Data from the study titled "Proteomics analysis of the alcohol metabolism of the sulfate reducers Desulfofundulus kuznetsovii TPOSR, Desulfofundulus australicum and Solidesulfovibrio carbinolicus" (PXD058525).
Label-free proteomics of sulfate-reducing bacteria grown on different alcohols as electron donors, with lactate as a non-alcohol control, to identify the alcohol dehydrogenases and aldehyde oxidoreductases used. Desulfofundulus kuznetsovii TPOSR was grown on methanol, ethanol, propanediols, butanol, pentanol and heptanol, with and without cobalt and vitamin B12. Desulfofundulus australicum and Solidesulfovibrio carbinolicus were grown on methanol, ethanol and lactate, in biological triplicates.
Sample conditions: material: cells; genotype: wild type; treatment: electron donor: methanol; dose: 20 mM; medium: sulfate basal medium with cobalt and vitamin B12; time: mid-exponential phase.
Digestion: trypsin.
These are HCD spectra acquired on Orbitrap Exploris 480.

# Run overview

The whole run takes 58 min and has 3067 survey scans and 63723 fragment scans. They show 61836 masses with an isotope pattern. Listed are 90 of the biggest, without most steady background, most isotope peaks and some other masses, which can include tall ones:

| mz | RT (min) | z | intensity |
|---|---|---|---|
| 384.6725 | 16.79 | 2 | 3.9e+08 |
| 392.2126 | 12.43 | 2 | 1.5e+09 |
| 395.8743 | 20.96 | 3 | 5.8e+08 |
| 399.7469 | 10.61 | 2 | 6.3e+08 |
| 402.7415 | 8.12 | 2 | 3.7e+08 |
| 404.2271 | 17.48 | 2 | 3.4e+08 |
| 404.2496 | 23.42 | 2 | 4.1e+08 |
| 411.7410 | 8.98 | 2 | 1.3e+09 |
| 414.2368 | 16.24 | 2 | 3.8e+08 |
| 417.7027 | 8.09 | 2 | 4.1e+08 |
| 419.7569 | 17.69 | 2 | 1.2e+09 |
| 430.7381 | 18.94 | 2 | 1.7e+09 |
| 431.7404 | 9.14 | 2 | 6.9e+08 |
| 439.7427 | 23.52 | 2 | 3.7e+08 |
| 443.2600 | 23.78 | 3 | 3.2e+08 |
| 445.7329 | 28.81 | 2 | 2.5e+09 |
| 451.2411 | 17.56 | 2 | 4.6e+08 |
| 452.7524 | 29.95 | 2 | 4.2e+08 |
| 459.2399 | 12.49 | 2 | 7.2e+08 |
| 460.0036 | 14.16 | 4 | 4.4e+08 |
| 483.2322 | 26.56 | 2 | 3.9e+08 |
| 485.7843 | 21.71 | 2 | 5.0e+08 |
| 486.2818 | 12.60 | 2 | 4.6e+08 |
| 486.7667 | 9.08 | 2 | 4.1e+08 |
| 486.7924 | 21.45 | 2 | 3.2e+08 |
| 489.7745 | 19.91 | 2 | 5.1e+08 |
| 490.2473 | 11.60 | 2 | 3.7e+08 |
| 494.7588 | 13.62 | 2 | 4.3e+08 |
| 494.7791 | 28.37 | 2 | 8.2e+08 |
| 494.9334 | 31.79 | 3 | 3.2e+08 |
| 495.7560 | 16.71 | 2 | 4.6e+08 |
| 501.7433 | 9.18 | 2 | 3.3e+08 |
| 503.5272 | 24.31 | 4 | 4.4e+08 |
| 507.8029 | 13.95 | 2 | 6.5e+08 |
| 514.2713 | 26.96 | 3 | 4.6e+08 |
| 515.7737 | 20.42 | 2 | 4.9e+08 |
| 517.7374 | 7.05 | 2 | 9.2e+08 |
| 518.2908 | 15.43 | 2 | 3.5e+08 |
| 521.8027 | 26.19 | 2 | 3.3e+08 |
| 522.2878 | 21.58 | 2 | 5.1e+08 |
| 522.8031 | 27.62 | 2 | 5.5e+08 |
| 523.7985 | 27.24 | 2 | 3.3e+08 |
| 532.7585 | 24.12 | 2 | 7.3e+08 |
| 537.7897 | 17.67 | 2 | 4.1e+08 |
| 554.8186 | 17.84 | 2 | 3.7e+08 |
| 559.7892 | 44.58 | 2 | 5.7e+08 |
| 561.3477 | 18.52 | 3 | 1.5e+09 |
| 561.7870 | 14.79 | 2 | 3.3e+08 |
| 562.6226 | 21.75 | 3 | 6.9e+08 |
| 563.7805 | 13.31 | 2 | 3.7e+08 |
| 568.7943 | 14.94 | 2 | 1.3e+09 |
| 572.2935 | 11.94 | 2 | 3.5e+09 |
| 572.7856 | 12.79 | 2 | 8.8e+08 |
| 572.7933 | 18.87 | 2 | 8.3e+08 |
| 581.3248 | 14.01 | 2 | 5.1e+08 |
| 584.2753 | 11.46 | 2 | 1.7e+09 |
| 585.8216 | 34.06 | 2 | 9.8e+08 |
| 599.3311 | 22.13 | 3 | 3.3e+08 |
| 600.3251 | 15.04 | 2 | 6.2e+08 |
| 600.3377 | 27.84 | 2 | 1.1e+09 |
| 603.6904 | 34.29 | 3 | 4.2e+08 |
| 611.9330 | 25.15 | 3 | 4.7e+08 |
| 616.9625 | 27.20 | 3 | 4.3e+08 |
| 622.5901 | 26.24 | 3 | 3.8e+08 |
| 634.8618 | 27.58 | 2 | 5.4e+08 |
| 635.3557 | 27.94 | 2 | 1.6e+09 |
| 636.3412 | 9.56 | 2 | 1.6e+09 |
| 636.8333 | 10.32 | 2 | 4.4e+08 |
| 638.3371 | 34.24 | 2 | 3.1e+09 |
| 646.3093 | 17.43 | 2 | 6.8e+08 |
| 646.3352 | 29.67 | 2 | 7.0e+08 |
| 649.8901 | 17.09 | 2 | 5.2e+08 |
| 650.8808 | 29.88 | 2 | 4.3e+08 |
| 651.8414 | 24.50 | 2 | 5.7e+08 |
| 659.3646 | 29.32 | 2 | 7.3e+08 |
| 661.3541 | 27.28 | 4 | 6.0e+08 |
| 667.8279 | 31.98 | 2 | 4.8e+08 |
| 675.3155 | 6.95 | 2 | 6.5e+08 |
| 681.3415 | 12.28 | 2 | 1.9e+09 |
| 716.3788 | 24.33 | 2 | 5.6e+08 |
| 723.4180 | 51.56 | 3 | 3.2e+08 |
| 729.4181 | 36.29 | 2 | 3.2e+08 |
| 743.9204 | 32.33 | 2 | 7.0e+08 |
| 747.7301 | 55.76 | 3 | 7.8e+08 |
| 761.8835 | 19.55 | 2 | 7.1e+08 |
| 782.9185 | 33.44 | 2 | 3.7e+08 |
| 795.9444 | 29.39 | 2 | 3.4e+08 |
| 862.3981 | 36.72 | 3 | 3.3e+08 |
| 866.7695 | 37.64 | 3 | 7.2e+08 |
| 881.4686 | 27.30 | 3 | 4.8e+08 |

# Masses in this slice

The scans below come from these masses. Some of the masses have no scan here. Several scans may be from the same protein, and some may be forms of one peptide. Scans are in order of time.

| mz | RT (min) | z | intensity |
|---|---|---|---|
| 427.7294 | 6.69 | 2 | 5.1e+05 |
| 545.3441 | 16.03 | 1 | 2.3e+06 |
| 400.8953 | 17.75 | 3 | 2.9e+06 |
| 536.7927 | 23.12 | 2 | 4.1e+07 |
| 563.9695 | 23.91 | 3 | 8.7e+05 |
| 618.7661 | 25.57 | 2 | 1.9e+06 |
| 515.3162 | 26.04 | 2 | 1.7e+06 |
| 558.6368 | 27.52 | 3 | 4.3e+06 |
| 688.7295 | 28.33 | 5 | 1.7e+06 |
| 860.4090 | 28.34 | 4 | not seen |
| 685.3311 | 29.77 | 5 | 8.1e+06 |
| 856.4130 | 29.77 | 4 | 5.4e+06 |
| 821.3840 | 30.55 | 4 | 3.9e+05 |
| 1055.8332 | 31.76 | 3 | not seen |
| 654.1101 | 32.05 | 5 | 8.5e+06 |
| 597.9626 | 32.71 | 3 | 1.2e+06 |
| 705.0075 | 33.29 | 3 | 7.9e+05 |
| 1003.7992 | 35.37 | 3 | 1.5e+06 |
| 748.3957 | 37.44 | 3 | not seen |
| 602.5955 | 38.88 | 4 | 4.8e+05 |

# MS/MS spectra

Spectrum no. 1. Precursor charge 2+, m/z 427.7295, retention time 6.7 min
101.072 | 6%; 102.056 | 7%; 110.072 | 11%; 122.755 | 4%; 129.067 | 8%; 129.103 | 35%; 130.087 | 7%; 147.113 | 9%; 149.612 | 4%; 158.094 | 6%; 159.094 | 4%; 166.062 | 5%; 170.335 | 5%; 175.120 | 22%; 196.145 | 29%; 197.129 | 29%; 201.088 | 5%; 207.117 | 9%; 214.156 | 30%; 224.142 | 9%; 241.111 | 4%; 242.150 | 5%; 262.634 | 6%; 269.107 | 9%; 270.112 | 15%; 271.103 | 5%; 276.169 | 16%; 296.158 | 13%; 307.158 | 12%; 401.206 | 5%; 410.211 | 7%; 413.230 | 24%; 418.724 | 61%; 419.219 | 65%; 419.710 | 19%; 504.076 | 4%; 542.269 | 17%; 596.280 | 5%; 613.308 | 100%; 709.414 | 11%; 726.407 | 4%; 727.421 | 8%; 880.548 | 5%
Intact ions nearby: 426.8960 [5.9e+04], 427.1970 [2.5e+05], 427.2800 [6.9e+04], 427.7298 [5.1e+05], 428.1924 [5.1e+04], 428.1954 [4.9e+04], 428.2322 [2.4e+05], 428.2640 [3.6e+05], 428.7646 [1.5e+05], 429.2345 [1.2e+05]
Peptide: QIAEHTR
Confidence: good, 85%
From: histidine kinase (C3Y92_14505, A0A4P6HSK3, Solidesulfovibrio carbinolicus)
Annotation:
- 101.072: a1+
- 102.056: imm(E)
- 110.072: imm(H)
- 158.094: y1-NH3+
- 175.120: y1+
- 201.088: int AE
- 214.156: a2+
- 224.142: b2-H2O+
- 242.150: b2+
- 262.634: y4-H2O++
- 276.169: y2+
- 296.158: b3-NH3+
- 307.158: y5++
- 413.230: y3+
- 418.724: prec-H2O++
- 419.219: prec-NH3++
- 542.269: y4+
- 596.280: y5-NH3+
- 613.308: y5+

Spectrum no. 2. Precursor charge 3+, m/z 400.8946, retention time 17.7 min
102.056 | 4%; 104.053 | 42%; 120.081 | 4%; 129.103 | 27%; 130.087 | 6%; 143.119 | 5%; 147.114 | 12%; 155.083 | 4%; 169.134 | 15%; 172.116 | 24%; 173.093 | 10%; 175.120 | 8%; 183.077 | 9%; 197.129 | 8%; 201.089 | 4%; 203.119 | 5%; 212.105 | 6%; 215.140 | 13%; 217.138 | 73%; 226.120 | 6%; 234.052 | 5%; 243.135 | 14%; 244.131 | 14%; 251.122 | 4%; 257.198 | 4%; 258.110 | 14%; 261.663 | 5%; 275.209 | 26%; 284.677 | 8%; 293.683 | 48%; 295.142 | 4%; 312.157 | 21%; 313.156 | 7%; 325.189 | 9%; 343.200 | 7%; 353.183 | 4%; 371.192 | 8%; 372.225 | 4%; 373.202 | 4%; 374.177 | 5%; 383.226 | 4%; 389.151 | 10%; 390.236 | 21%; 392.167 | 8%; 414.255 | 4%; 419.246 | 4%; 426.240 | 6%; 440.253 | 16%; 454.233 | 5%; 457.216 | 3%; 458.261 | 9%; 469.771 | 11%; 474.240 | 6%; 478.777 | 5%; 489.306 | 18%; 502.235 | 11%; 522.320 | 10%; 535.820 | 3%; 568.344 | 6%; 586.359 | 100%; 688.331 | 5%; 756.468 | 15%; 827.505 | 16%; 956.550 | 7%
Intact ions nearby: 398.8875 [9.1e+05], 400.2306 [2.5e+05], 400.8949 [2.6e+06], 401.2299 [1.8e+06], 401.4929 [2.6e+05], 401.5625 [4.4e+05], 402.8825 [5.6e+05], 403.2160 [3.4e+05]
Peptide: MIEAGLPVDKK
Confidence: firm, 99%
From: Menaquinol oxidoreductase (C3Y92_18535, A0A4P6HPB2, Solidesulfovibrio carbinolicus)
Annotation:
- 102.056: imm(E)
- 104.053: imm(M)
- 129.103: y1-H2O+
- 130.087: y1-NH3+
- 147.114: y1+
- 169.134: int PV-CO
- 173.093: int EA-CO
- 183.077: int EA-H2O
- 197.129: int PV
- 201.089: int EA
- 215.140: int IE-CO
- 217.138: a2+
- 243.135: int IE
- 244.131: int DK
- 257.198: y2-H2O+
- 258.110: int EAG
- 275.209: y2+
- 284.677: y5-H2O++
- 293.683: y5++
- 312.157: int PVD
- 343.200: int VDK
- 371.192: int IEAG
- 372.225: y3-H2O+
- 374.177: b3+
- 390.236: y3+
- 414.255: y8++
- 440.253: int PVDK
- 469.771: y9-H2O++
- 474.240: a5+
- 478.777: y9++
- 489.306: y4+
- 502.235: b5+
- 568.344: y5-H2O+
- 586.359: y5+
- 756.468: y7+
- 827.505: y8+
- 956.550: y9+

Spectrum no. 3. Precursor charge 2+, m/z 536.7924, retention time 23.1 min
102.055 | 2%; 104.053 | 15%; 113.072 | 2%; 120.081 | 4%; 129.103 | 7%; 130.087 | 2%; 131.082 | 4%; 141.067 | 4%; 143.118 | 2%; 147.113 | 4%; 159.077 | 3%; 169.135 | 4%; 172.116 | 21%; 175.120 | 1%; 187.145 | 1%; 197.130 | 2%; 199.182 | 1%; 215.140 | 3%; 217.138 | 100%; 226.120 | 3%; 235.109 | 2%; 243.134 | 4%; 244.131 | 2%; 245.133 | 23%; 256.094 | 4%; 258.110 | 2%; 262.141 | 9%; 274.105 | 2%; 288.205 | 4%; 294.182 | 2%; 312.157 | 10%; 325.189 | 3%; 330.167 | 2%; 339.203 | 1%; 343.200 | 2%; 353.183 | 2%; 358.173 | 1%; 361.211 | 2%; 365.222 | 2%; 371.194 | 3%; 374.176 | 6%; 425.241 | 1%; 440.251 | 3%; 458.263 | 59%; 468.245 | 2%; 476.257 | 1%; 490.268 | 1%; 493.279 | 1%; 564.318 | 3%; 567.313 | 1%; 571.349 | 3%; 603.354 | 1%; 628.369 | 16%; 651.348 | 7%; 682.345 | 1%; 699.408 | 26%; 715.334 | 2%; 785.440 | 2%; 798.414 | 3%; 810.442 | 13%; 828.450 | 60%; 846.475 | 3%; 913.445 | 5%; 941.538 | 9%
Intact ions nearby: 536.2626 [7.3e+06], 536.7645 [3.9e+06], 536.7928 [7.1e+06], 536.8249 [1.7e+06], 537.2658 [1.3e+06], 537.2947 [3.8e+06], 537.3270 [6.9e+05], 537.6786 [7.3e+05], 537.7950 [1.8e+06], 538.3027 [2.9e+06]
Against scan 2, this peptide measures about 128.09 Da lighter. Shared peaks include that scan's b3+ and y1+. Moved by the same mass: scan 2's y3+ to 262.141 (y2+ here), y4+ to 361.211 (y3+ here), y5+ to 458.263 (y4+ here), y7+ to 628.369 (y6+ here), y8+ to 699.408 (y7+ here).
Peptide: MIEAGLPVDK
Confidence: firm, 99%
From: Menaquinol oxidoreductase (C3Y92_18535, A0A4P6HPB2, Solidesulfovibrio carbinolicus)
Annotation:
- 102.055: imm(E)
- 104.053: imm(M)
- 129.103: y1-H2O+
- 130.087: y1-NH3+
- 147.113: y1+
- 169.135: int PV-CO
- 197.130: int PV
- 215.140: int IE-CO
- 217.138: a2+
- 243.134: int IE
- 244.131: y2-H2O+
- 245.133: b2+
- 258.110: int EAG
- 262.141: y2+
- 312.157: int PVD
- 339.203: int AGLP
- 343.200: y3-H2O+
- 361.211: y3+
- 371.194: int IEAG
- 374.176: b3+
- 425.241: int LPVD
- 440.251: y4-H2O+
- 458.263: y4+
- 571.349: y5+
- 628.369: y6+
- 699.408: y7+
- 810.442: y8-H2O+
- 828.450: y8+
- 941.538: y9+
Probably co-isolated: GTDFSAQAFK, charge 2, m/z 536.26; its peaks: b2+ 159.077, b3+ 274.105, y2+ 294.182, y3+ 365.222, y4+ 493.279, y5+ 564.318, y6+ 651.348, y7+ 798.414, y8+ 913.445

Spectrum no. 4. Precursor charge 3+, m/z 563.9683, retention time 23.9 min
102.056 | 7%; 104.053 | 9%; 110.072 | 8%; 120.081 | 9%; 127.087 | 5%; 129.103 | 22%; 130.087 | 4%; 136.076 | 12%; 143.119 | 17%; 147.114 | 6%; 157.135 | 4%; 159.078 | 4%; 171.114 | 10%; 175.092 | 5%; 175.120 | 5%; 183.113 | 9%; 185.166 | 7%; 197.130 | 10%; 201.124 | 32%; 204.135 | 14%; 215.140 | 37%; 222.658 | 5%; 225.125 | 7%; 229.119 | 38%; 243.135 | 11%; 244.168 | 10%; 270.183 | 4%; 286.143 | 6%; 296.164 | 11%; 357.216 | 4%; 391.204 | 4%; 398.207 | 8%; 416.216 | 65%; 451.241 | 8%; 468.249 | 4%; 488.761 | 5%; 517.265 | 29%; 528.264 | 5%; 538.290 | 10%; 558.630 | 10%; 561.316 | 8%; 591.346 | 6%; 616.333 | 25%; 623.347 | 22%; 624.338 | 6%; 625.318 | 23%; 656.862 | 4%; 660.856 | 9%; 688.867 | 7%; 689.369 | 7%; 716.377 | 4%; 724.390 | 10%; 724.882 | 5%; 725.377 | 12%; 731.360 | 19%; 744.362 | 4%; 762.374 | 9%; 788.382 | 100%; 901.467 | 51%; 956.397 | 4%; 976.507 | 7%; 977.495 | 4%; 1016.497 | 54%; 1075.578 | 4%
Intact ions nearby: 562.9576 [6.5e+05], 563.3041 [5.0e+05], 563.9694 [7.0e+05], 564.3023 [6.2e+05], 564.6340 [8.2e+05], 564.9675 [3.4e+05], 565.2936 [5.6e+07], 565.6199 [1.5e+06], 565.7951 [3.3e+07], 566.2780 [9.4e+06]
Peptide: ELAMGIVTLHPHM(ox)PK
Confidence: firm, 99%
From: Menaquinol oxidoreductase (C3Y92_18535, A0A4P6HPB2, Solidesulfovibrio carbinolicus)
Annotation:
- 102.056: a1+
- 104.053: imm(M)
- 110.072: imm(H)
- 129.103: y1-H2O+
- 130.087: y1-NH3+
- 147.114: y1+
- 215.140: a2+
- 225.125: b2-H2O+
- 243.135: b2+
- 244.168: y2+
- 270.183: int GIV
- 296.164: b3-H2O+
- 391.204: y3+
- 488.761: y8++
- 528.264: y4+
- 538.290: y9++
- 561.316: y5-CH4SO+
- 591.346: y11-CH4SO++
- 623.347: y11++
- 625.318: y5+
- 688.867: y12++
- 689.369: y12++ iso1
- 724.390: y13++
- 762.374: y6+
- 976.507: y8+
- 1075.578: y9+

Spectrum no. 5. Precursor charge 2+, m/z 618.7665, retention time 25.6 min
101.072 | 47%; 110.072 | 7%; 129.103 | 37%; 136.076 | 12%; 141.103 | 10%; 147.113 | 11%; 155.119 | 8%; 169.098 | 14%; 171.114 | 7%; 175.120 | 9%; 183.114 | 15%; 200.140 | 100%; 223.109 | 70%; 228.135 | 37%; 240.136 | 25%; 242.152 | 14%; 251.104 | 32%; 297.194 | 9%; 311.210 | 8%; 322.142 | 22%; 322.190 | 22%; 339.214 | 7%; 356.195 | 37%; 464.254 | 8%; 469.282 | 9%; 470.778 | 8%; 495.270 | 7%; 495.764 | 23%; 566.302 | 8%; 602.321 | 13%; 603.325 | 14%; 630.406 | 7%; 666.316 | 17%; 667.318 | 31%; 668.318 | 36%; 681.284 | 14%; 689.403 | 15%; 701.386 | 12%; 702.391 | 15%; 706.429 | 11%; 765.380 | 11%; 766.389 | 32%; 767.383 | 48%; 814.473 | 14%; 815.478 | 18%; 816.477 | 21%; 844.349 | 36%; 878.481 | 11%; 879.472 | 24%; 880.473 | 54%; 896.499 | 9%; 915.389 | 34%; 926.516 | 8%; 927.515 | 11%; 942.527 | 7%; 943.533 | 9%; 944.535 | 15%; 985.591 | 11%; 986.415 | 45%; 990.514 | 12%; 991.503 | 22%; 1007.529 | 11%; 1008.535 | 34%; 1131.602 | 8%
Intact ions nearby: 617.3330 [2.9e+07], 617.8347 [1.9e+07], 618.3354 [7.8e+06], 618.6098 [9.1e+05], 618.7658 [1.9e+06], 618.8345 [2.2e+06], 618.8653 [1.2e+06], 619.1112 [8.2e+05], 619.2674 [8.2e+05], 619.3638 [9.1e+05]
Peptide: SYAAYEDDFR
Confidence: firm, 99%
From: Menaquinol oxidoreductase (C3Y92_18535, A0A4P6HPB2, Solidesulfovibrio carbinolicus)
Annotation:
- 136.076: imm(Y)
- 175.120: y1+
- 223.109: a2+
- 251.104: b2+
- 322.142: b3+
- 322.190: y2+
- 681.284: y5+
- 844.349: y6+
- 915.389: y7+
- 986.415: y8+

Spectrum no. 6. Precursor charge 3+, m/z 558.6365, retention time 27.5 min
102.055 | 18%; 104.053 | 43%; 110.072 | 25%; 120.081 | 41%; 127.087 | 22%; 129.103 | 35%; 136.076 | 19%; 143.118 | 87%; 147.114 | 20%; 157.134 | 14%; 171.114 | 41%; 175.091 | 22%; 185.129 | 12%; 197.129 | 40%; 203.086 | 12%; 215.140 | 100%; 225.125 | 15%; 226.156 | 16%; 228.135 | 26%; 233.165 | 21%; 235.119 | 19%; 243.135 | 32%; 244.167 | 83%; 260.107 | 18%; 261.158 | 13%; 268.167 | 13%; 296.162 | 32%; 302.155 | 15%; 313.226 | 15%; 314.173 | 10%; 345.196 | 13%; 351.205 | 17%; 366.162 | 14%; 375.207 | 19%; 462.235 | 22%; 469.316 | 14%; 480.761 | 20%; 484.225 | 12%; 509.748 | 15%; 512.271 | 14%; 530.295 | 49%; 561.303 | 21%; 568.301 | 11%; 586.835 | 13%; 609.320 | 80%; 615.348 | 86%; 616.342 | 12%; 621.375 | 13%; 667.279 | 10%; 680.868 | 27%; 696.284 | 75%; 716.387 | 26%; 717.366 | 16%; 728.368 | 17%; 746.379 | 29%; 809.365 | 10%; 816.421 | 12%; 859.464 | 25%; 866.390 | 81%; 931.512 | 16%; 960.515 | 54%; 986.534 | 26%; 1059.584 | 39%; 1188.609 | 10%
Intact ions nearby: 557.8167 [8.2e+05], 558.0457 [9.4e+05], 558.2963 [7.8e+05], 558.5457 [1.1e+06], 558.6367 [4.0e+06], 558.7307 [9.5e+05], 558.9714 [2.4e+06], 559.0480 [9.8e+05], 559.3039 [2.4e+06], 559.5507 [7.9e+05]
Against scan 4, this peptide measures about 16.00 Da lighter. The peaks in common include that scan's b2+, y1+ and y2+. Shifted by that mass: scan 4's y3+ to 375.207, y4+ to 512.271, y5+ to 609.320, y6+ to 746.379, y8+ to 960.515.
Peptide: ELAMGIVTLHPHMPK
Confidence: firm, 99%
From: Menaquinol oxidoreductase (C3Y92_18535, A0A4P6HPB2, Solidesulfovibrio carbinolicus)
Annotation:
- 102.055: a1+
- 104.053: imm(M)
- 110.072: imm(H)
- 129.103: y1-H2O+
- 143.118: int GI-CO
- 147.114: y1+
- 157.134: int LA-CO
- 171.114: int GI
- 175.091: int AM-CO
- 185.129: int LA
- 203.086: int AM
- 215.140: a2+
- 225.125: b2-H2O+
- 226.156: y2-H2O+
- 235.119: int HP
- 243.135: b2+
- 244.167: y2+
- 260.107: int AMG
- 296.162: b3-H2O+
- 302.155: int MGI
- 314.173: b3+
- 366.162: int PHM
- 375.207: y3+
- 480.761: y8++
- 484.225: b5-H2O+
- 512.271: y4+
- 530.295: y9++
- 586.835: y10++
- 609.320: y5+
- 615.348: y11++
- 680.868: y12++
- 716.387: y13++
- 746.379: y6+
- 859.464: y7+
- 960.515: y8+
- 1059.584: y9+

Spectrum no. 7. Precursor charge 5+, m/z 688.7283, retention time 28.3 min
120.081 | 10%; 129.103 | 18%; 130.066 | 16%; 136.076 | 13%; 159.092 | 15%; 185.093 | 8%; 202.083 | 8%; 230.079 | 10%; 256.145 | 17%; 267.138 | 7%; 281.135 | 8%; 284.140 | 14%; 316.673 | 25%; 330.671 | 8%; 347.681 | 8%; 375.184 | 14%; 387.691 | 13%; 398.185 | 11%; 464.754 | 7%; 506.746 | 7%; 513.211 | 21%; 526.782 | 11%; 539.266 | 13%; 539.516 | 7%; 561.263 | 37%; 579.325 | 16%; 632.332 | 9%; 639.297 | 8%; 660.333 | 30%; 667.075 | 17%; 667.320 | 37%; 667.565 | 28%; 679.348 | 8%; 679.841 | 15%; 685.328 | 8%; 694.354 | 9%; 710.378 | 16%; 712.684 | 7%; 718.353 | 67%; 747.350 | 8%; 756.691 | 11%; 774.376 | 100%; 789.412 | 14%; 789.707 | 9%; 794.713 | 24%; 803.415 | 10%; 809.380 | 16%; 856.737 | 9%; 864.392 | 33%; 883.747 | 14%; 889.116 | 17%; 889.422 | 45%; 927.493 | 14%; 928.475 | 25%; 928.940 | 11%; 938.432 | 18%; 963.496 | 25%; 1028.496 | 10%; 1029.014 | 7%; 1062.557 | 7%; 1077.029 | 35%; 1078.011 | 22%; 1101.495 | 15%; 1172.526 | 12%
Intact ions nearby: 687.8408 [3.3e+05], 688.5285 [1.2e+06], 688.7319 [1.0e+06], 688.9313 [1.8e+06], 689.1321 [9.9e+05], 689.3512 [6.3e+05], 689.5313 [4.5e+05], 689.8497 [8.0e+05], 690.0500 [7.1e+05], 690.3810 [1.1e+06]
Peptide: RAM(ox)WVNPWNDPSIKPHSYAAYEDDFREK with an M+1 precursor
Confidence: fair, 65%
Could also be: RAM(ox)WVNPWN(deam)DPSIKPHSYAAYEDDFREK, speculative, 20%
The 1 Da shift has two readings: isotope or deamidation.
From: Menaquinol oxidoreductase (C3Y92_18535, A0A4P6HPB2, Solidesulfovibrio carbinolicus)
Annotation (best match):
- 120.081: imm(F)
- 129.103: y1-H2O+
- 130.066: y2-NH3++
- 136.076: imm(Y)
- 159.092: imm(W)
- 185.093: int PS
- 202.083: int ND-CO
- 230.079: int ND
- 256.145: int PW-CO
- 281.135: b4++
- 284.140: int PW
- 330.671: b5++
- 347.681: y5++
- 375.184: b3+
- 387.691: b6++
- 398.185: int NPW
- 513.211: int PWND
- 561.263: b4+
- 579.325: y4+
- 660.333: b5+
- 694.354: y5+
- 710.378: b6-CH4SO+
- 718.353: y18+++
- 756.691: y19+++
- 774.376: b6+
- 794.713: y20+++
- 809.380: y6+
- 856.737: y21+++
- 864.392: y14++
- 938.432: y7+
- 1028.496: y17++
- 1077.029: y18++
- 1101.495: y8+
- 1172.526: y9+

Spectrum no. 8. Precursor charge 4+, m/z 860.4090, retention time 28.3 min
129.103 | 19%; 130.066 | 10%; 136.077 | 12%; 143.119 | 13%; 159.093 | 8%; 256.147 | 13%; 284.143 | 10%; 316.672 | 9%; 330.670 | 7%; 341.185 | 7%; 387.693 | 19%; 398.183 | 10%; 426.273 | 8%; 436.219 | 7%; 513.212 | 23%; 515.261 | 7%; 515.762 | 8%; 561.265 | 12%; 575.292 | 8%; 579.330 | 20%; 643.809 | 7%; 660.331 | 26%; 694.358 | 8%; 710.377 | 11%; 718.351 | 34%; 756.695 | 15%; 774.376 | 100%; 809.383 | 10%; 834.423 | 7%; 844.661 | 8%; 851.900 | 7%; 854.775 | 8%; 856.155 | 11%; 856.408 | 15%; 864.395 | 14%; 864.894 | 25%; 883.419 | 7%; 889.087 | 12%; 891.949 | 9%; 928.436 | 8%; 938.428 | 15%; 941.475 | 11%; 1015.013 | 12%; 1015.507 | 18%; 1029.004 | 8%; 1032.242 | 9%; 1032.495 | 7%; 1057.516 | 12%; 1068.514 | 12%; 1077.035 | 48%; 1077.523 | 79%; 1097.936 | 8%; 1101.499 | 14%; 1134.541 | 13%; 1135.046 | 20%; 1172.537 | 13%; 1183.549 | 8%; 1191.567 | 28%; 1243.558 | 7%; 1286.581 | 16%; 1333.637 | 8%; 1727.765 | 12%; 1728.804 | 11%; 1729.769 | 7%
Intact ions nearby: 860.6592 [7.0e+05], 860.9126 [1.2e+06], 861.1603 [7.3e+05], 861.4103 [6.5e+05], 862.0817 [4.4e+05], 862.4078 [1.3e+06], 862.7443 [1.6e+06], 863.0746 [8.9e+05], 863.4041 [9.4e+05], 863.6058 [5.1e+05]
Peptide: RAM(ox)WVNPWNDPSIKPHSYAAYEDDFREK
Confidence: firm, 99%
From: Menaquinol oxidoreductase (C3Y92_18535, A0A4P6HPB2, Solidesulfovibrio carbinolicus)
Annotation:
- 129.103: y1-H2O+
- 130.066: y2-NH3++
- 136.077: imm(Y)
- 159.093: imm(W)
- 256.147: int PW-CO
- 284.143: int PW
- 330.670: b5++
- 387.693: b6++
- 398.183: int NPW
- 426.273: int PSIK
- 436.219: b7++
- 513.212: int PWND
- 561.265: b4+
- 579.330: y4+
- 660.331: b5+
- 694.358: y5+
- 710.377: b6-CH4SO+
- 718.351: y18+++
- 756.695: y19+++
- 774.376: b6+
- 809.383: y6+
- 856.155: prec-NH3++++
- 856.408: prec-NH3++++ iso1
- 864.395: y14++
- 864.894: y14++ iso1
- 889.087: y22+++
- 928.436: y15++
- 938.428: y7+
- 1057.516: b8+
- 1068.514: y18-NH3++
- 1077.035: y18++
- 1101.499: y8+
- 1134.541: y19++
- 1135.046: y19++ iso1
- 1172.537: y9+
- 1191.567: y20++
- 1243.558: y10+
- 1286.581: b10+
- 1727.765: y14+

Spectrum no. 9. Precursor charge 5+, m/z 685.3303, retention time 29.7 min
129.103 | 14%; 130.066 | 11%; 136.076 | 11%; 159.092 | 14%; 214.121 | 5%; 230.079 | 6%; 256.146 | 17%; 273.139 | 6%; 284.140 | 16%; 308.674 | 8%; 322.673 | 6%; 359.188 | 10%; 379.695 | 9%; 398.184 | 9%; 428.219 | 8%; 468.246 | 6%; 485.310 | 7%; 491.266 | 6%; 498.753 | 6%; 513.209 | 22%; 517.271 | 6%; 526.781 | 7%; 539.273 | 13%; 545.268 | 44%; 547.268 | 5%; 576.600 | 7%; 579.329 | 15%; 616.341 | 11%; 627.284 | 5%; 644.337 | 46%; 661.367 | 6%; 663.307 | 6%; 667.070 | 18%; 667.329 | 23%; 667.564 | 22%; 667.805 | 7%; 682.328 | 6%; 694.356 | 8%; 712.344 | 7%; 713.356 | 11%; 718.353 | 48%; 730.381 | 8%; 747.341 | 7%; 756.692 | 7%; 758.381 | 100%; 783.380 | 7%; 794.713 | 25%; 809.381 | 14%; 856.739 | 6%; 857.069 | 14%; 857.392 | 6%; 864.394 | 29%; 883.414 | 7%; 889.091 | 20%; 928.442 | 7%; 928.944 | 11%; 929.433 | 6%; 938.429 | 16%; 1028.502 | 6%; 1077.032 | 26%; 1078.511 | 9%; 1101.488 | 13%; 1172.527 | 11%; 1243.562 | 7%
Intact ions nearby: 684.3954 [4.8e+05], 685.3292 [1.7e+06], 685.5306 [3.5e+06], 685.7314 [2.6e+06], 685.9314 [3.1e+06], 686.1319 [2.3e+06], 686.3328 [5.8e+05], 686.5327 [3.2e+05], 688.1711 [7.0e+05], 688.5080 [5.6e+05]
Compared with scan 8, this peptide measures about 15.99 Da lighter. Recurring here: scan 8's y9+, y10+, y14++, y15++, y18++, y18+++, y19+++ and y22+++. Moved by the same mass, divided by the ion's charge: that scan's b4+ to 545.268, b5+ to 644.337, b5++ to 322.673, b6+ to 758.381, b6++ to 379.695.
Peptide: RAMWVNPWNDPSIKPHSYAAYEDDFREK
Confidence: firm, 99%
From: Menaquinol oxidoreductase (C3Y92_18535, A0A4P6HPB2, Solidesulfovibrio carbinolicus)
Annotation:
- 129.103: y1-H2O+
- 136.076: imm(Y)
- 159.092: imm(W)
- 214.121: int VN
- 230.079: int ND
- 256.146: int PW-CO
- 273.139: b4++
- 284.140: int PW
- 322.673: b5++
- 359.188: b3+
- 379.695: b6++
- 398.184: int NPW
- 428.219: b7++
- 513.209: int PWND
- 517.271: a4+
- 545.268: b4+
- 576.600: y14+++
- 579.329: y4+
- 616.341: a5+
- 627.284: b10-NH3++
- 644.337: b5+
- 694.356: y5+
- 718.353: y18+++
- 747.341: y12++
- 756.692: y19+++
- 758.381: b6+
- 794.713: y20+++
- 809.381: y6+
- 856.739: y21+++
- 857.069: y21+++ iso1
- 864.394: y14++
- 889.091: y22+++
- 928.442: y15++
- 928.944: y15++ iso1
- 938.429: y7+
- 1028.502: y17++
- 1077.032: y18++
- 1101.488: y8+
- 1172.527: y9+
- 1243.562: y10+

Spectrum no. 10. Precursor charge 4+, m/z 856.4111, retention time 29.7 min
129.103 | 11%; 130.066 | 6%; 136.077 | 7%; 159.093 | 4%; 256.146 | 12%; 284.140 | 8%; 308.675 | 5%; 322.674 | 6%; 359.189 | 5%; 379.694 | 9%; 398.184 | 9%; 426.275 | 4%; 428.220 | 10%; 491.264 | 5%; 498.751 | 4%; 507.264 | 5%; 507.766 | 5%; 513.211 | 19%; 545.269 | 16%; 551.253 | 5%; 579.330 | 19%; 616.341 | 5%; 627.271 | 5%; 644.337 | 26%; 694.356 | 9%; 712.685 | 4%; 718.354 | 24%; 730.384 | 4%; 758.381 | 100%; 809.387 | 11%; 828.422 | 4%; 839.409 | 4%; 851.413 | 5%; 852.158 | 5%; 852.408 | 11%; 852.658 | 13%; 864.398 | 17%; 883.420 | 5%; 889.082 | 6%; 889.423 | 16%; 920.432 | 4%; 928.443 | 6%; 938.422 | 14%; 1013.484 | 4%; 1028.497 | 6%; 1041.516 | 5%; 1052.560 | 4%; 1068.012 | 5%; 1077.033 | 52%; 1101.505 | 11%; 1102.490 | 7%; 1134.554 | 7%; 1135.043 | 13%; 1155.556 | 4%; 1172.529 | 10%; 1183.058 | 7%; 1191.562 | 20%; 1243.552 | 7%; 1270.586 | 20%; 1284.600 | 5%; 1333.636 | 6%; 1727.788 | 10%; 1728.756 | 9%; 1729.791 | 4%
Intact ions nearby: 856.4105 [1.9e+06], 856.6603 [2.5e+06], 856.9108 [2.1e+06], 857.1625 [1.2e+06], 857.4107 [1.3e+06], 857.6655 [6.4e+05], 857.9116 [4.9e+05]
The same neutral mass as scan 9, in a different charge state and at about the same time. Shared peaks include scan 9's y9+, y10+, y14++, y15++, y17++, y18++, y18+++ and y22+++.
Peptide: RAMWVNPWNDPSIKPHSYAAYEDDFREK
Confidence: firm, 99%
From: Menaquinol oxidoreductase (C3Y92_18535, A0A4P6HPB2, Solidesulfovibrio carbinolicus)
Annotation:
- 129.103: y1-H2O+
- 130.066: y2-NH3++
- 136.077: imm(Y)
- 159.093: imm(W)
- 256.146: int PW-CO
- 284.140: int PW
- 322.674: b5++
- 359.189: b3+
- 379.694: b6++
- 398.184: int NPW
- 426.275: int PSIK
- 428.220: b7++
- 513.211: int PWND
- 545.269: b4+
- 551.253: y8++
- 579.330: y4+
- 616.341: a5+
- 644.337: b5+
- 694.356: y5+
- 718.354: y18+++
- 730.384: a6+
- 758.381: b6+
- 809.387: y6+
- 852.158: prec-NH3++++
- 852.408: prec-NH3++++ iso1
- 852.658: prec-NH3++++ iso2
- 864.398: y14++
- 889.082: y22+++
- 889.423: y22+++ iso1
- 920.432: y7-H2O+
- 928.443: y15++
- 938.422: y7+
- 1028.497: y17++
- 1041.516: b8+
- 1068.012: y18-H2O++
- 1077.033: y18++
- 1101.505: y8+
- 1134.554: y19++
- 1155.556: b9+
- 1172.529: y9+
- 1183.058: y20-NH3++
- 1191.562: y20++
- 1243.552: y10+
- 1270.586: b10+
- 1284.600: y21++
- 1727.788: y14+

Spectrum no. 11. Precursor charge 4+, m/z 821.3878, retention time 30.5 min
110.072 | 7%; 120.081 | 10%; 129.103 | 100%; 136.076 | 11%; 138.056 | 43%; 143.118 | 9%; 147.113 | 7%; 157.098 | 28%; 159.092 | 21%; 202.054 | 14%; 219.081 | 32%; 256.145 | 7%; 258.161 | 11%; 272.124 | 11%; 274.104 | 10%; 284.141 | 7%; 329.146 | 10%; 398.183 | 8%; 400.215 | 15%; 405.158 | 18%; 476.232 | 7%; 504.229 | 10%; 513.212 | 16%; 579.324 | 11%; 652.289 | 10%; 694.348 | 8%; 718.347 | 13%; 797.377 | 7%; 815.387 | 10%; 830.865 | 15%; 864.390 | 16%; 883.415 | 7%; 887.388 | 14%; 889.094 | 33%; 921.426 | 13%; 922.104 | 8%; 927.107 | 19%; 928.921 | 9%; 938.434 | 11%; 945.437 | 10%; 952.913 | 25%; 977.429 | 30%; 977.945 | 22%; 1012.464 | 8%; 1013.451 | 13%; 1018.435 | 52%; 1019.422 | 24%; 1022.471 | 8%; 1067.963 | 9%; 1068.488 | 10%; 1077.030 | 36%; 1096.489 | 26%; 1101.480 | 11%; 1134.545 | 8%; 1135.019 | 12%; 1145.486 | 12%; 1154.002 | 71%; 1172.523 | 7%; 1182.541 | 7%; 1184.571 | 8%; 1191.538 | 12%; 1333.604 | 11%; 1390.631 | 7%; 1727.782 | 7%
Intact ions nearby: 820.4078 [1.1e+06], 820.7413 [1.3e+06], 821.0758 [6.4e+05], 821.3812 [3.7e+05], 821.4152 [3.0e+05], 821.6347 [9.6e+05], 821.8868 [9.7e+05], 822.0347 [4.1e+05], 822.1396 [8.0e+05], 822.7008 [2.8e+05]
Against scan 8, this peptide measures about 156.08 Da lighter. The peaks in common include scan 8's y8+, y9+, y14+, y14++, y18++, y18+++, y19++ and y22+++.
Peptide: AM(ox)WVNPWNDPSIKPHSYAAYEDDFREK
Confidence: firm, 99%
From: Menaquinol oxidoreductase (C3Y92_18535, A0A4P6HPB2, Solidesulfovibrio carbinolicus)
Annotation:
- 110.072: imm(H)
- 120.081: imm(F)
- 129.103: y1-H2O+
- 136.076: imm(Y)
- 147.113: y1+
- 159.092: imm(W)
- 219.081: b2+
- 398.183: int NPW
- 405.158: b3+
- 476.232: a4+
- 504.229: b4+
- 513.212: int PWND
- 579.324: y4+
- 694.348: y5+
- 718.347: y18+++
- 864.390: y14++
- 889.094: y22+++
- 927.107: y23+++
- 938.434: y7+
- 1068.488: y18-NH3++
- 1077.030: y18++
- 1101.480: y8+
- 1134.545: y19++
- 1172.523: y9+
- 1182.541: y20-H2O++
- 1191.538: y20++
- 1727.782: y14+

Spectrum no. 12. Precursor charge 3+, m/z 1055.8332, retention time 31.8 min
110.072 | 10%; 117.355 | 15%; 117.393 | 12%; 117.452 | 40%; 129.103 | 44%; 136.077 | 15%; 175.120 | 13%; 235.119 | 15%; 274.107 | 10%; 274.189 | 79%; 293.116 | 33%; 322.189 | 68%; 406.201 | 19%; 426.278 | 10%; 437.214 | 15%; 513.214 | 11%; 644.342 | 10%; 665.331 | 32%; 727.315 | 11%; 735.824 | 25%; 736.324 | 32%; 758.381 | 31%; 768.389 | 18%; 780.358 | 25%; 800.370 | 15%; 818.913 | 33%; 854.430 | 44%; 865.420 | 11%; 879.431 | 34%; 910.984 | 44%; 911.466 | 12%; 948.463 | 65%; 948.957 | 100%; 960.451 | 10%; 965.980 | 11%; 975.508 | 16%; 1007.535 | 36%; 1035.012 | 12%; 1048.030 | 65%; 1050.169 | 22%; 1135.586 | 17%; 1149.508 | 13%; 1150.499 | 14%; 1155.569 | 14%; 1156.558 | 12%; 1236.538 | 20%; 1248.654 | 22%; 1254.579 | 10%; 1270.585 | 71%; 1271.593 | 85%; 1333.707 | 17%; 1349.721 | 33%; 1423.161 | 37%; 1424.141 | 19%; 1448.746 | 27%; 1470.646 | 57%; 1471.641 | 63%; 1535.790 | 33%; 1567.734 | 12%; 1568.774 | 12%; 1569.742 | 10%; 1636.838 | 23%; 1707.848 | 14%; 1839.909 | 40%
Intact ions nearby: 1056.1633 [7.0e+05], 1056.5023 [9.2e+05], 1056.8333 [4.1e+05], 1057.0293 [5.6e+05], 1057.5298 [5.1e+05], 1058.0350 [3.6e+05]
Against scan 9, the neutral mass is about 257.14 Da lighter. The peaks in common include scan 9's b5+ and b6+. Moved by the same mass, divided by the ion's charge: scan 9's y4+ to 322.189 (y2+ here), y5+ to 437.214 (y3+ here), y14++ to 735.824 (y12++ here), y18++ to 948.463 (y16++ here).
Peptide: RAMWVNPWNDPSIKPHSYAAYEDDFR
Confidence: good, 90%
From: Menaquinol oxidoreductase (C3Y92_18535, A0A4P6HPB2, Solidesulfovibrio carbinolicus)
Annotation:
- 110.072: imm(H)
- 136.077: imm(Y)
- 175.120: y1+
- 322.189: y2+
- 426.278: int PSIK
- 437.214: y3+
- 513.214: int PWND
- 644.342: b5+
- 727.315: y12-NH3++
- 735.824: y12++
- 736.324: y12++ iso1
- 758.381: b6+
- 948.463: y16++
- 948.957: y16++ iso1
- 1050.169: prec-NH3+++
- 1149.508: y9+
- 1155.569: b9+
- 1236.538: y10+
- 1270.585: b10+
- 1271.593: b10+ iso1
- 1470.646: y12+
- 1471.641: y12+ iso1
- 1567.734: b13+

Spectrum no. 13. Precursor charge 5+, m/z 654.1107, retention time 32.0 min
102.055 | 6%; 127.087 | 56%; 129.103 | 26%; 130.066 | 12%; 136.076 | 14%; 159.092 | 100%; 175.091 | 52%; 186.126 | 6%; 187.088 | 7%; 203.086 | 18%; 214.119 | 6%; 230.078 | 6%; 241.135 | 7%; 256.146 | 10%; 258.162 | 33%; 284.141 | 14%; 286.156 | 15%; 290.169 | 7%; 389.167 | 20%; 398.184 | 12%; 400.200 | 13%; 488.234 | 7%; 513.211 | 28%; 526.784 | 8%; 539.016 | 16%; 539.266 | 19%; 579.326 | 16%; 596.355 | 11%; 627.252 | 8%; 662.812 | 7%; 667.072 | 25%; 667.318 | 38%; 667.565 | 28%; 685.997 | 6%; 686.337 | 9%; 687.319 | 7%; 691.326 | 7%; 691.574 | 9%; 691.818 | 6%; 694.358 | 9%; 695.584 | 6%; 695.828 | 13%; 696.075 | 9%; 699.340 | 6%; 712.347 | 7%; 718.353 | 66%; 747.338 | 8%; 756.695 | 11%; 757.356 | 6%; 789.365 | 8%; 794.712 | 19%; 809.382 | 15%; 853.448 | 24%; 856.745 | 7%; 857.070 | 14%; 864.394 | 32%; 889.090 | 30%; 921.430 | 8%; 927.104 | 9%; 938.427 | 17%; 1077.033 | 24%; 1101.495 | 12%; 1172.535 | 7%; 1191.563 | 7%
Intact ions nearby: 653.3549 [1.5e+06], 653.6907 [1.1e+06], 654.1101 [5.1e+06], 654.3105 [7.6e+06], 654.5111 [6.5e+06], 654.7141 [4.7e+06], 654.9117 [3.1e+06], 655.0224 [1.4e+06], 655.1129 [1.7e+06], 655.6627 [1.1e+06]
Against scan 11, the neutral mass is about 16.00 Da lighter. The peaks in common include that scan's y8+, y9+, y14++, y18++, y18+++, y20++, y22+++ and y23+++. Shifted by that mass: that scan's b4+ to 488.234.
Peptide: AMWVNPWNDPSIKPHSYAAYEDDFREK
Confidence: firm, 99%
From: Menaquinol oxidoreductase (C3Y92_18535, A0A4P6HPB2, Solidesulfovibrio carbinolicus)
Annotation:
- 102.055: imm(E)
- 129.103: y1-H2O+
- 136.076: imm(Y)
- 159.092: imm(W)
- 175.091: a2+
- 186.126: int VN-CO
- 203.086: b2+
- 214.119: int VN
- 230.078: int ND
- 256.146: int PW-CO
- 258.162: int WV-CO
- 284.141: int PW
- 286.156: int WV
- 290.169: y4++
- 389.167: b3+
- 398.184: int NPW
- 400.200: int WVN
- 488.234: b4+
- 513.211: int PWND
- 579.326: y4+
- 685.997: y17+++
- 686.337: y17+++ iso1
- 694.358: y5+
- 699.340: b6+
- 718.353: y18+++
- 747.338: y12++
- 756.695: y19+++
- 794.712: y20+++
- 809.382: y6+
- 856.745: y21+++
- 864.394: y14++
- 889.090: y22+++
- 927.104: y23+++
- 938.427: y7+
- 1077.033: y18++
- 1101.495: y8+
- 1172.535: y9+
- 1191.563: y20++

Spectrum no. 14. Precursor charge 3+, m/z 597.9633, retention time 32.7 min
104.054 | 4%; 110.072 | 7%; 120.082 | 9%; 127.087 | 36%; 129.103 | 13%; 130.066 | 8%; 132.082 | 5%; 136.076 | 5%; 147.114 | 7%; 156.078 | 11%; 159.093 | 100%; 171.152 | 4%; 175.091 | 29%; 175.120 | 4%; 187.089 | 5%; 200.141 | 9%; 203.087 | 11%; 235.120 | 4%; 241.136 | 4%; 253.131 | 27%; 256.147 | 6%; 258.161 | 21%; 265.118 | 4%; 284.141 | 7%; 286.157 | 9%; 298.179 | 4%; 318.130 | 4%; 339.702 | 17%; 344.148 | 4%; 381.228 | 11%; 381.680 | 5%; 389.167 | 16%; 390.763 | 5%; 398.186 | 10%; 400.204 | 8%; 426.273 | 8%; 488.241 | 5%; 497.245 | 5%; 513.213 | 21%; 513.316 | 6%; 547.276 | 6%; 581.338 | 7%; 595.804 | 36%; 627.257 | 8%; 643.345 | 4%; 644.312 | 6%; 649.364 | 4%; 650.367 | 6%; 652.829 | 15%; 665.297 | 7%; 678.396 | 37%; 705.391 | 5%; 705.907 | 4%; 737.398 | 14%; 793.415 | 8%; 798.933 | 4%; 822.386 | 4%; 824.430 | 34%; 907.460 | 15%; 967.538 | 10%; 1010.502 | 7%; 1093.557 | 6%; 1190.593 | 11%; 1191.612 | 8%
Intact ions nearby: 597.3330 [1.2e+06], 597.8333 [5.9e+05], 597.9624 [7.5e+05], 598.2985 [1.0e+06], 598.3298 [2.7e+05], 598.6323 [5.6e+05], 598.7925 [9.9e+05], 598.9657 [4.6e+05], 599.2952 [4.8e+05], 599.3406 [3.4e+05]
Relative to scan 13, the neutral mass is about 1474.65 Da lighter. The peaks in common include scan 13's b2+, b3+ and b4+. Shifted by that mass, divided by the ion's charge: that scan's y18++ to 339.702 (y6++ here).
Peptide: AMWVNPWNDPSIKPH
Confidence: firm, 99%
From: Menaquinol oxidoreductase (C3Y92_18535, A0A4P6HPB2, Solidesulfovibrio carbinolicus)
Annotation:
- 104.054: imm(M)
- 110.072: imm(H)
- 156.078: y1+
- 159.093: imm(W)
- 175.091: a2+
- 203.087: b2+
- 235.120: y2-H2O+
- 253.131: y2+
- 256.147: int PW-CO
- 258.161: int WV-CO
- 284.141: int PW
- 286.157: int WV
- 298.179: int PSI
- 318.130: int MW
- 339.702: y6++
- 381.228: y3+
- 389.167: b3+
- 398.186: int NPW
- 400.204: int WVN
- 426.273: int PSIK
- 488.241: b4+
- 513.213: int PWND
- 547.276: y9++
- 581.338: y5+
- 595.804: y10++
- 644.312: y11-NH3++
- 652.829: y11++
- 678.396: y6+
- 793.415: y7+
- 907.460: y8+
- 1093.557: y9+
- 1190.593: y10+

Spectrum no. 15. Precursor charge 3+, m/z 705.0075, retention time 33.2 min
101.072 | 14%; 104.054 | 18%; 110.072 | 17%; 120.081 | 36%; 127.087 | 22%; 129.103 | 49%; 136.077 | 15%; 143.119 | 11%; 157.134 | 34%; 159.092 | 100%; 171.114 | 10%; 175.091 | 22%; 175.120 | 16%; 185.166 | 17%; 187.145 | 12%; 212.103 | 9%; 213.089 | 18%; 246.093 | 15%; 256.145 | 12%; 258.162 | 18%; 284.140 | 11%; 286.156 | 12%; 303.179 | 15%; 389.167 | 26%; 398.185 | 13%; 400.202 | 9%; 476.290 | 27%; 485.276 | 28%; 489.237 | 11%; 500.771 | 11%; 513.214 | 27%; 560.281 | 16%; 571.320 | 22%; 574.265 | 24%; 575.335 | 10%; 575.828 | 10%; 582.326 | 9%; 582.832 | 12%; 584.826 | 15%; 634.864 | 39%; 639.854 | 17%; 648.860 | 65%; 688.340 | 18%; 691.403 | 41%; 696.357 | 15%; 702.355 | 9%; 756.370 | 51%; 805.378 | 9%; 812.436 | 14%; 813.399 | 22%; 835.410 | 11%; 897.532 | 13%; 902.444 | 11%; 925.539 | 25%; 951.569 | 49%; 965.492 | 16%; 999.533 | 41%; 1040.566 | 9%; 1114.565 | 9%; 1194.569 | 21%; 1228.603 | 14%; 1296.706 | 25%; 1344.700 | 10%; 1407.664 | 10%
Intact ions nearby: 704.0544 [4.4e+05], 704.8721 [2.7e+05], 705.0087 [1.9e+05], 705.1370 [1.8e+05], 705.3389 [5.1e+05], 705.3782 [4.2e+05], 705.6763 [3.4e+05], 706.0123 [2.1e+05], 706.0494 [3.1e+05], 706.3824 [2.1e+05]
Relative to scan 14, this peptide measures about 321.13 Da heavier. Shared peaks include scan 14's b3+. Shifted by that mass: that scan's y2+ to 574.265 (y5+ here), y3+ to 702.355 (y6+ here), y6+ to 999.533 (y9+ here), y7+ to 1114.565 (y10+ here), y8+ to 1228.603 (y11+ here).
Peptide: AMWVNPWNDPSIKPHSYA
Confidence: good, 90%
From: Menaquinol oxidoreductase (C3Y92_18535, A0A4P6HPB2, Solidesulfovibrio carbinolicus)
Annotation:
- 104.054: imm(M)
- 110.072: imm(H)
- 136.077: imm(Y)
- 159.092: imm(W)
- 175.091: a2+
- 389.167: b3+
- 398.185: int NPW
- 400.202: int WVN
- 513.214: int PWND
- 574.265: y5+
- 702.355: y6+
- 756.370: y13++
- 813.399: y14++
- 999.533: y9+
- 1114.565: y10+
- 1228.603: y11+

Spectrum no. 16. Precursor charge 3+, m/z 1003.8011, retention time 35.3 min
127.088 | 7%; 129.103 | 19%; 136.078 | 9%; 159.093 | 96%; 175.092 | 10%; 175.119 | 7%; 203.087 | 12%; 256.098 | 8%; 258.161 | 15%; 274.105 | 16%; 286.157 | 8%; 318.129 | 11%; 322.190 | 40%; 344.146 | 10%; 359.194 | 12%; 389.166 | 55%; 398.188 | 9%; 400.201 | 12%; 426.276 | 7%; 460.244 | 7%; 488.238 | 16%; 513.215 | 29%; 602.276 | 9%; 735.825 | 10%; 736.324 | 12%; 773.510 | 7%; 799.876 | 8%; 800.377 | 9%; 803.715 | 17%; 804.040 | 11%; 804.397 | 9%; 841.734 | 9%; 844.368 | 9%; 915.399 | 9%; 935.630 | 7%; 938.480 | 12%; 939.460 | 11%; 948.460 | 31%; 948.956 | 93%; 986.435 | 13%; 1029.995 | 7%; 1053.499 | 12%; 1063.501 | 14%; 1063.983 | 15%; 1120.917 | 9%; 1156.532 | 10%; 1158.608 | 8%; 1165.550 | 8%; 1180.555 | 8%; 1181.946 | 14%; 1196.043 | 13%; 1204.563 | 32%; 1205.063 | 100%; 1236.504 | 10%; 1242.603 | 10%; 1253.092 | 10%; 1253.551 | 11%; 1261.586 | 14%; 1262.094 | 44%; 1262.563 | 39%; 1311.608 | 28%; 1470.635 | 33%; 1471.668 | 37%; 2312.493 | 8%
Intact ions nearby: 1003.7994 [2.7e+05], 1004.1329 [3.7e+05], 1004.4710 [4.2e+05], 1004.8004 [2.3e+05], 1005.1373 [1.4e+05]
Against scan 12, this peptide measures about 156.10 Da lighter. Recurring here: scan 12's y1+, y2+, y12+, y12++ and y16++. Moved by the same mass: scan 12's b5+ to 488.238 (b4+ here), b6+ to 602.276 (b5+ here).
Peptide: AMWVNPWNDPSIKPHSYAAYEDDFR
Confidence: firm, 99%
From: Menaquinol oxidoreductase (C3Y92_18535, A0A4P6HPB2, Solidesulfovibrio carbinolicus)
Annotation:
- 136.078: imm(Y)
- 159.093: imm(W)
- 175.092: a2+
- 175.119: y1+
- 203.087: b2+
- 322.190: y2+
- 389.166: b3+
- 398.188: int NPW
- 400.201: int WVN
- 426.276: int PSIK
- 460.244: a4+
- 488.238: b4+
- 513.215: int PWND
- 602.276: b5+
- 735.825: y12++
- 736.324: y12++ iso1
- 799.876: y13++
- 800.377: y13++ iso1
- 844.368: y6+
- 915.399: y7+
- 939.460: y16-H2O++
- 948.460: y16++
- 986.435: y8+
- 1156.532: b20-NH3++
- 1196.043: y20-NH3++
- 1204.563: y20++
- 1253.092: y21-NH3++
- 1261.586: y21++
- 1470.635: y12+

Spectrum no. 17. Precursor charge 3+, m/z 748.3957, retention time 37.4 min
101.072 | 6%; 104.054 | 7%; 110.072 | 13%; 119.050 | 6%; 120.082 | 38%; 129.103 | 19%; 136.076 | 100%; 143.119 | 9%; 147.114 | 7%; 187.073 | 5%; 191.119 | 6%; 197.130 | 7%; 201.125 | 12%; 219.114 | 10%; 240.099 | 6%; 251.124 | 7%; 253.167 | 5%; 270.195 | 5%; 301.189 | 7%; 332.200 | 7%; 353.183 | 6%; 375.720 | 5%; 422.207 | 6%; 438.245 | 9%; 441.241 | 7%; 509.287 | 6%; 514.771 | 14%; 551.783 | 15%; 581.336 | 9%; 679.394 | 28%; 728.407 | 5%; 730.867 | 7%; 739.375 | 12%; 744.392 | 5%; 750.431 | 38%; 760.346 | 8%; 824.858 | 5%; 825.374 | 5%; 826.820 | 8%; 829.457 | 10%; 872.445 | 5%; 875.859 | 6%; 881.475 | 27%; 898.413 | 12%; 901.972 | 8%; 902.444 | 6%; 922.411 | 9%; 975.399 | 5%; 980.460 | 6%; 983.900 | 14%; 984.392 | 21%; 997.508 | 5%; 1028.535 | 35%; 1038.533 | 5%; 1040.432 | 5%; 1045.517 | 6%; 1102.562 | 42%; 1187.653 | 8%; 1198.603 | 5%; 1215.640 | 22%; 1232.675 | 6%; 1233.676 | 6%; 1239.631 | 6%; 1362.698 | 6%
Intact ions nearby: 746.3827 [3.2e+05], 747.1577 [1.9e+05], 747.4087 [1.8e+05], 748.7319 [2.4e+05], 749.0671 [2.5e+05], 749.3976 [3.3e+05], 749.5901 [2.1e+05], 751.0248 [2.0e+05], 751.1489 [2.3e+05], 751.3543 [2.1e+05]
Peptide: LRPVDFTSEGIFMAGLAHGPK
Confidence: firm, 99%
From: Heterodisulfide reductase subunit A (SAMN02745218_02314, A0A1M5BUB3, Desulfofundulus australicus)
Annotation:
- 104.054: imm(M)
- 110.072: imm(H)
- 120.082: imm(F)
- 129.103: y1-H2O+
- 147.114: y1+
- 187.073: int EG
- 197.130: int PV
- 253.167: b2-NH3+
- 270.195: b2+
- 301.189: y3+
- 375.720: y8++
- 438.245: y4+
- 441.241: y9++
- 509.287: y5+
- 514.771: y10++
- 551.783: b10++
- 581.336: b5+
- 679.394: y7+
- 728.407: b6+
- 750.431: y8+
- 829.457: b7+
- 881.475: y9+
- 1028.535: y10+
- 1045.517: b9+
- 1102.562: b10+
- 1187.653: a11+
- 1198.603: b11-NH3+
- 1215.640: b11+
- 1362.698: b12+

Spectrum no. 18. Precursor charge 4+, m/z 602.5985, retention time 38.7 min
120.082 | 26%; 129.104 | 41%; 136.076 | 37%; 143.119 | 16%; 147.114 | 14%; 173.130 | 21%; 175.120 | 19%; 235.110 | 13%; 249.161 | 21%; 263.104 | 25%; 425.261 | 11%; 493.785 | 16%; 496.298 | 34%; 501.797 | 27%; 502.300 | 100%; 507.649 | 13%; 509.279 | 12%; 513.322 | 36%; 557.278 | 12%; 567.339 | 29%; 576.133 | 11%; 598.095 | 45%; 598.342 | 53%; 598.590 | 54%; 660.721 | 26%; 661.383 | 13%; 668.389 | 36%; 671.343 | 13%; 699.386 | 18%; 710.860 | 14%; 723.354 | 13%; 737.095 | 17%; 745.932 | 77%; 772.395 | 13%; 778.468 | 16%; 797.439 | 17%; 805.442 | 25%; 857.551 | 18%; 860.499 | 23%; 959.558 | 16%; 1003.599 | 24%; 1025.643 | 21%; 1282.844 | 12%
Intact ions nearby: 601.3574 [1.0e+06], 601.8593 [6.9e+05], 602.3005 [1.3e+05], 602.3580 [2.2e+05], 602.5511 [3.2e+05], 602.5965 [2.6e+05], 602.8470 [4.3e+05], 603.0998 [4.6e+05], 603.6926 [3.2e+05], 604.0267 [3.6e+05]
Peptide: QALDFLTKPVRDELLTAALHR
Confidence: good, 90%
From: histidine kinase (C3Y92_14505, A0A4P6HSK3, Solidesulfovibrio carbinolicus)
Annotation:
- 120.082: imm(F)
- 175.120: y1+
- 235.110: int DF-CO
- 263.104: int DF
- 425.261: y3+
- 496.298: y4+
- 557.278: b5-H2O+
- 567.339: y5+
- 598.095: prec-H2O++++
- 598.342: prec-NH3++++
- 598.590: prec-NH3++++ iso1
- 660.721: y17+++
- 668.389: y6+
- 671.343: b6-NH3+
- 745.932: y13++
- 772.395: b7-NH3+
- 805.442: b14-NH3++
- 860.499: y15++

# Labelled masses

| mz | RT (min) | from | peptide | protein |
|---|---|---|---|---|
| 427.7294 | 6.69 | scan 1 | QIAEHTR | histidine kinase (A0A4P6HSK3) |
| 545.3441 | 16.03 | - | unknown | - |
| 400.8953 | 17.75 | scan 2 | MIEAGLPVDKK | Menaquinol oxidoreductase (A0A4P6HPB2) |
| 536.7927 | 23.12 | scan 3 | MIEAGLPVDK | Menaquinol oxidoreductase (A0A4P6HPB2) |
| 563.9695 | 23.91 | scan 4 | ELAMGIVTLHPHM(ox)PK | Menaquinol oxidoreductase (A0A4P6HPB2) |
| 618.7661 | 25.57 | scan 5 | SYAAYEDDFR | Menaquinol oxidoreductase (A0A4P6HPB2) |
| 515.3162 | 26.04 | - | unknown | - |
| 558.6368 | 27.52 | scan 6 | ELAMGIVTLHPHMPK | Menaquinol oxidoreductase (A0A4P6HPB2) |
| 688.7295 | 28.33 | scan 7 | RAM(ox)WVNPWNDPSIKPHSYAAYEDDFREK with an M+1 precursor (uncertain) | Menaquinol oxidoreductase (A0A4P6HPB2) |
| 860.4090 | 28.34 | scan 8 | RAM(ox)WVNPWNDPSIKPHSYAAYEDDFREK | Menaquinol oxidoreductase (A0A4P6HPB2) |
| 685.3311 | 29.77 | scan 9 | RAMWVNPWNDPSIKPHSYAAYEDDFREK | Menaquinol oxidoreductase (A0A4P6HPB2) |
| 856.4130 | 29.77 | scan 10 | RAMWVNPWNDPSIKPHSYAAYEDDFREK | Menaquinol oxidoreductase (A0A4P6HPB2) |
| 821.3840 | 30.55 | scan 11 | AM(ox)WVNPWNDPSIKPHSYAAYEDDFREK | Menaquinol oxidoreductase (A0A4P6HPB2) |
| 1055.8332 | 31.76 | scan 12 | RAMWVNPWNDPSIKPHSYAAYEDDFR | Menaquinol oxidoreductase (A0A4P6HPB2) |
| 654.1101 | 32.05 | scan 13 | AMWVNPWNDPSIKPHSYAAYEDDFREK | Menaquinol oxidoreductase (A0A4P6HPB2) |
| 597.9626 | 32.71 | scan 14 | AMWVNPWNDPSIKPH | Menaquinol oxidoreductase (A0A4P6HPB2) |
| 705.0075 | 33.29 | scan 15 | AMWVNPWNDPSIKPHSYA | Menaquinol oxidoreductase (A0A4P6HPB2) |
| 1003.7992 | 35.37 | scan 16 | AMWVNPWNDPSIKPHSYAAYEDDFR | Menaquinol oxidoreductase (A0A4P6HPB2) |
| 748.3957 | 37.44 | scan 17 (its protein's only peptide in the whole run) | LRPVDFTSEGIFMAGLAHGPK | Heterodisulfide reductase subunit A (A0A1M5BUB3) (rests on one peptide) |
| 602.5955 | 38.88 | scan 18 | QALDFLTKPVRDELLTAALHR | histidine kinase (A0A4P6HSK3) |

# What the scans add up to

- Scans 1 and 18: 2 peptides of histidine kinase (C3Y92_14505, A0A4P6HSK3, Solidesulfovibrio carbinolicus). These scans cover residues 96-116 and 126-132 of its 642 residues.
- Scans 2, 3, 4, 5, 6, 7, 8, 9, 10, 11, 12, 13, 14, 15 and 16: 10 peptides of Menaquinol oxidoreductase (C3Y92_18535, A0A4P6HPB2, Solidesulfovibrio carbinolicus). These scans cover residues 234-248 and 294-332 of its 333 residues.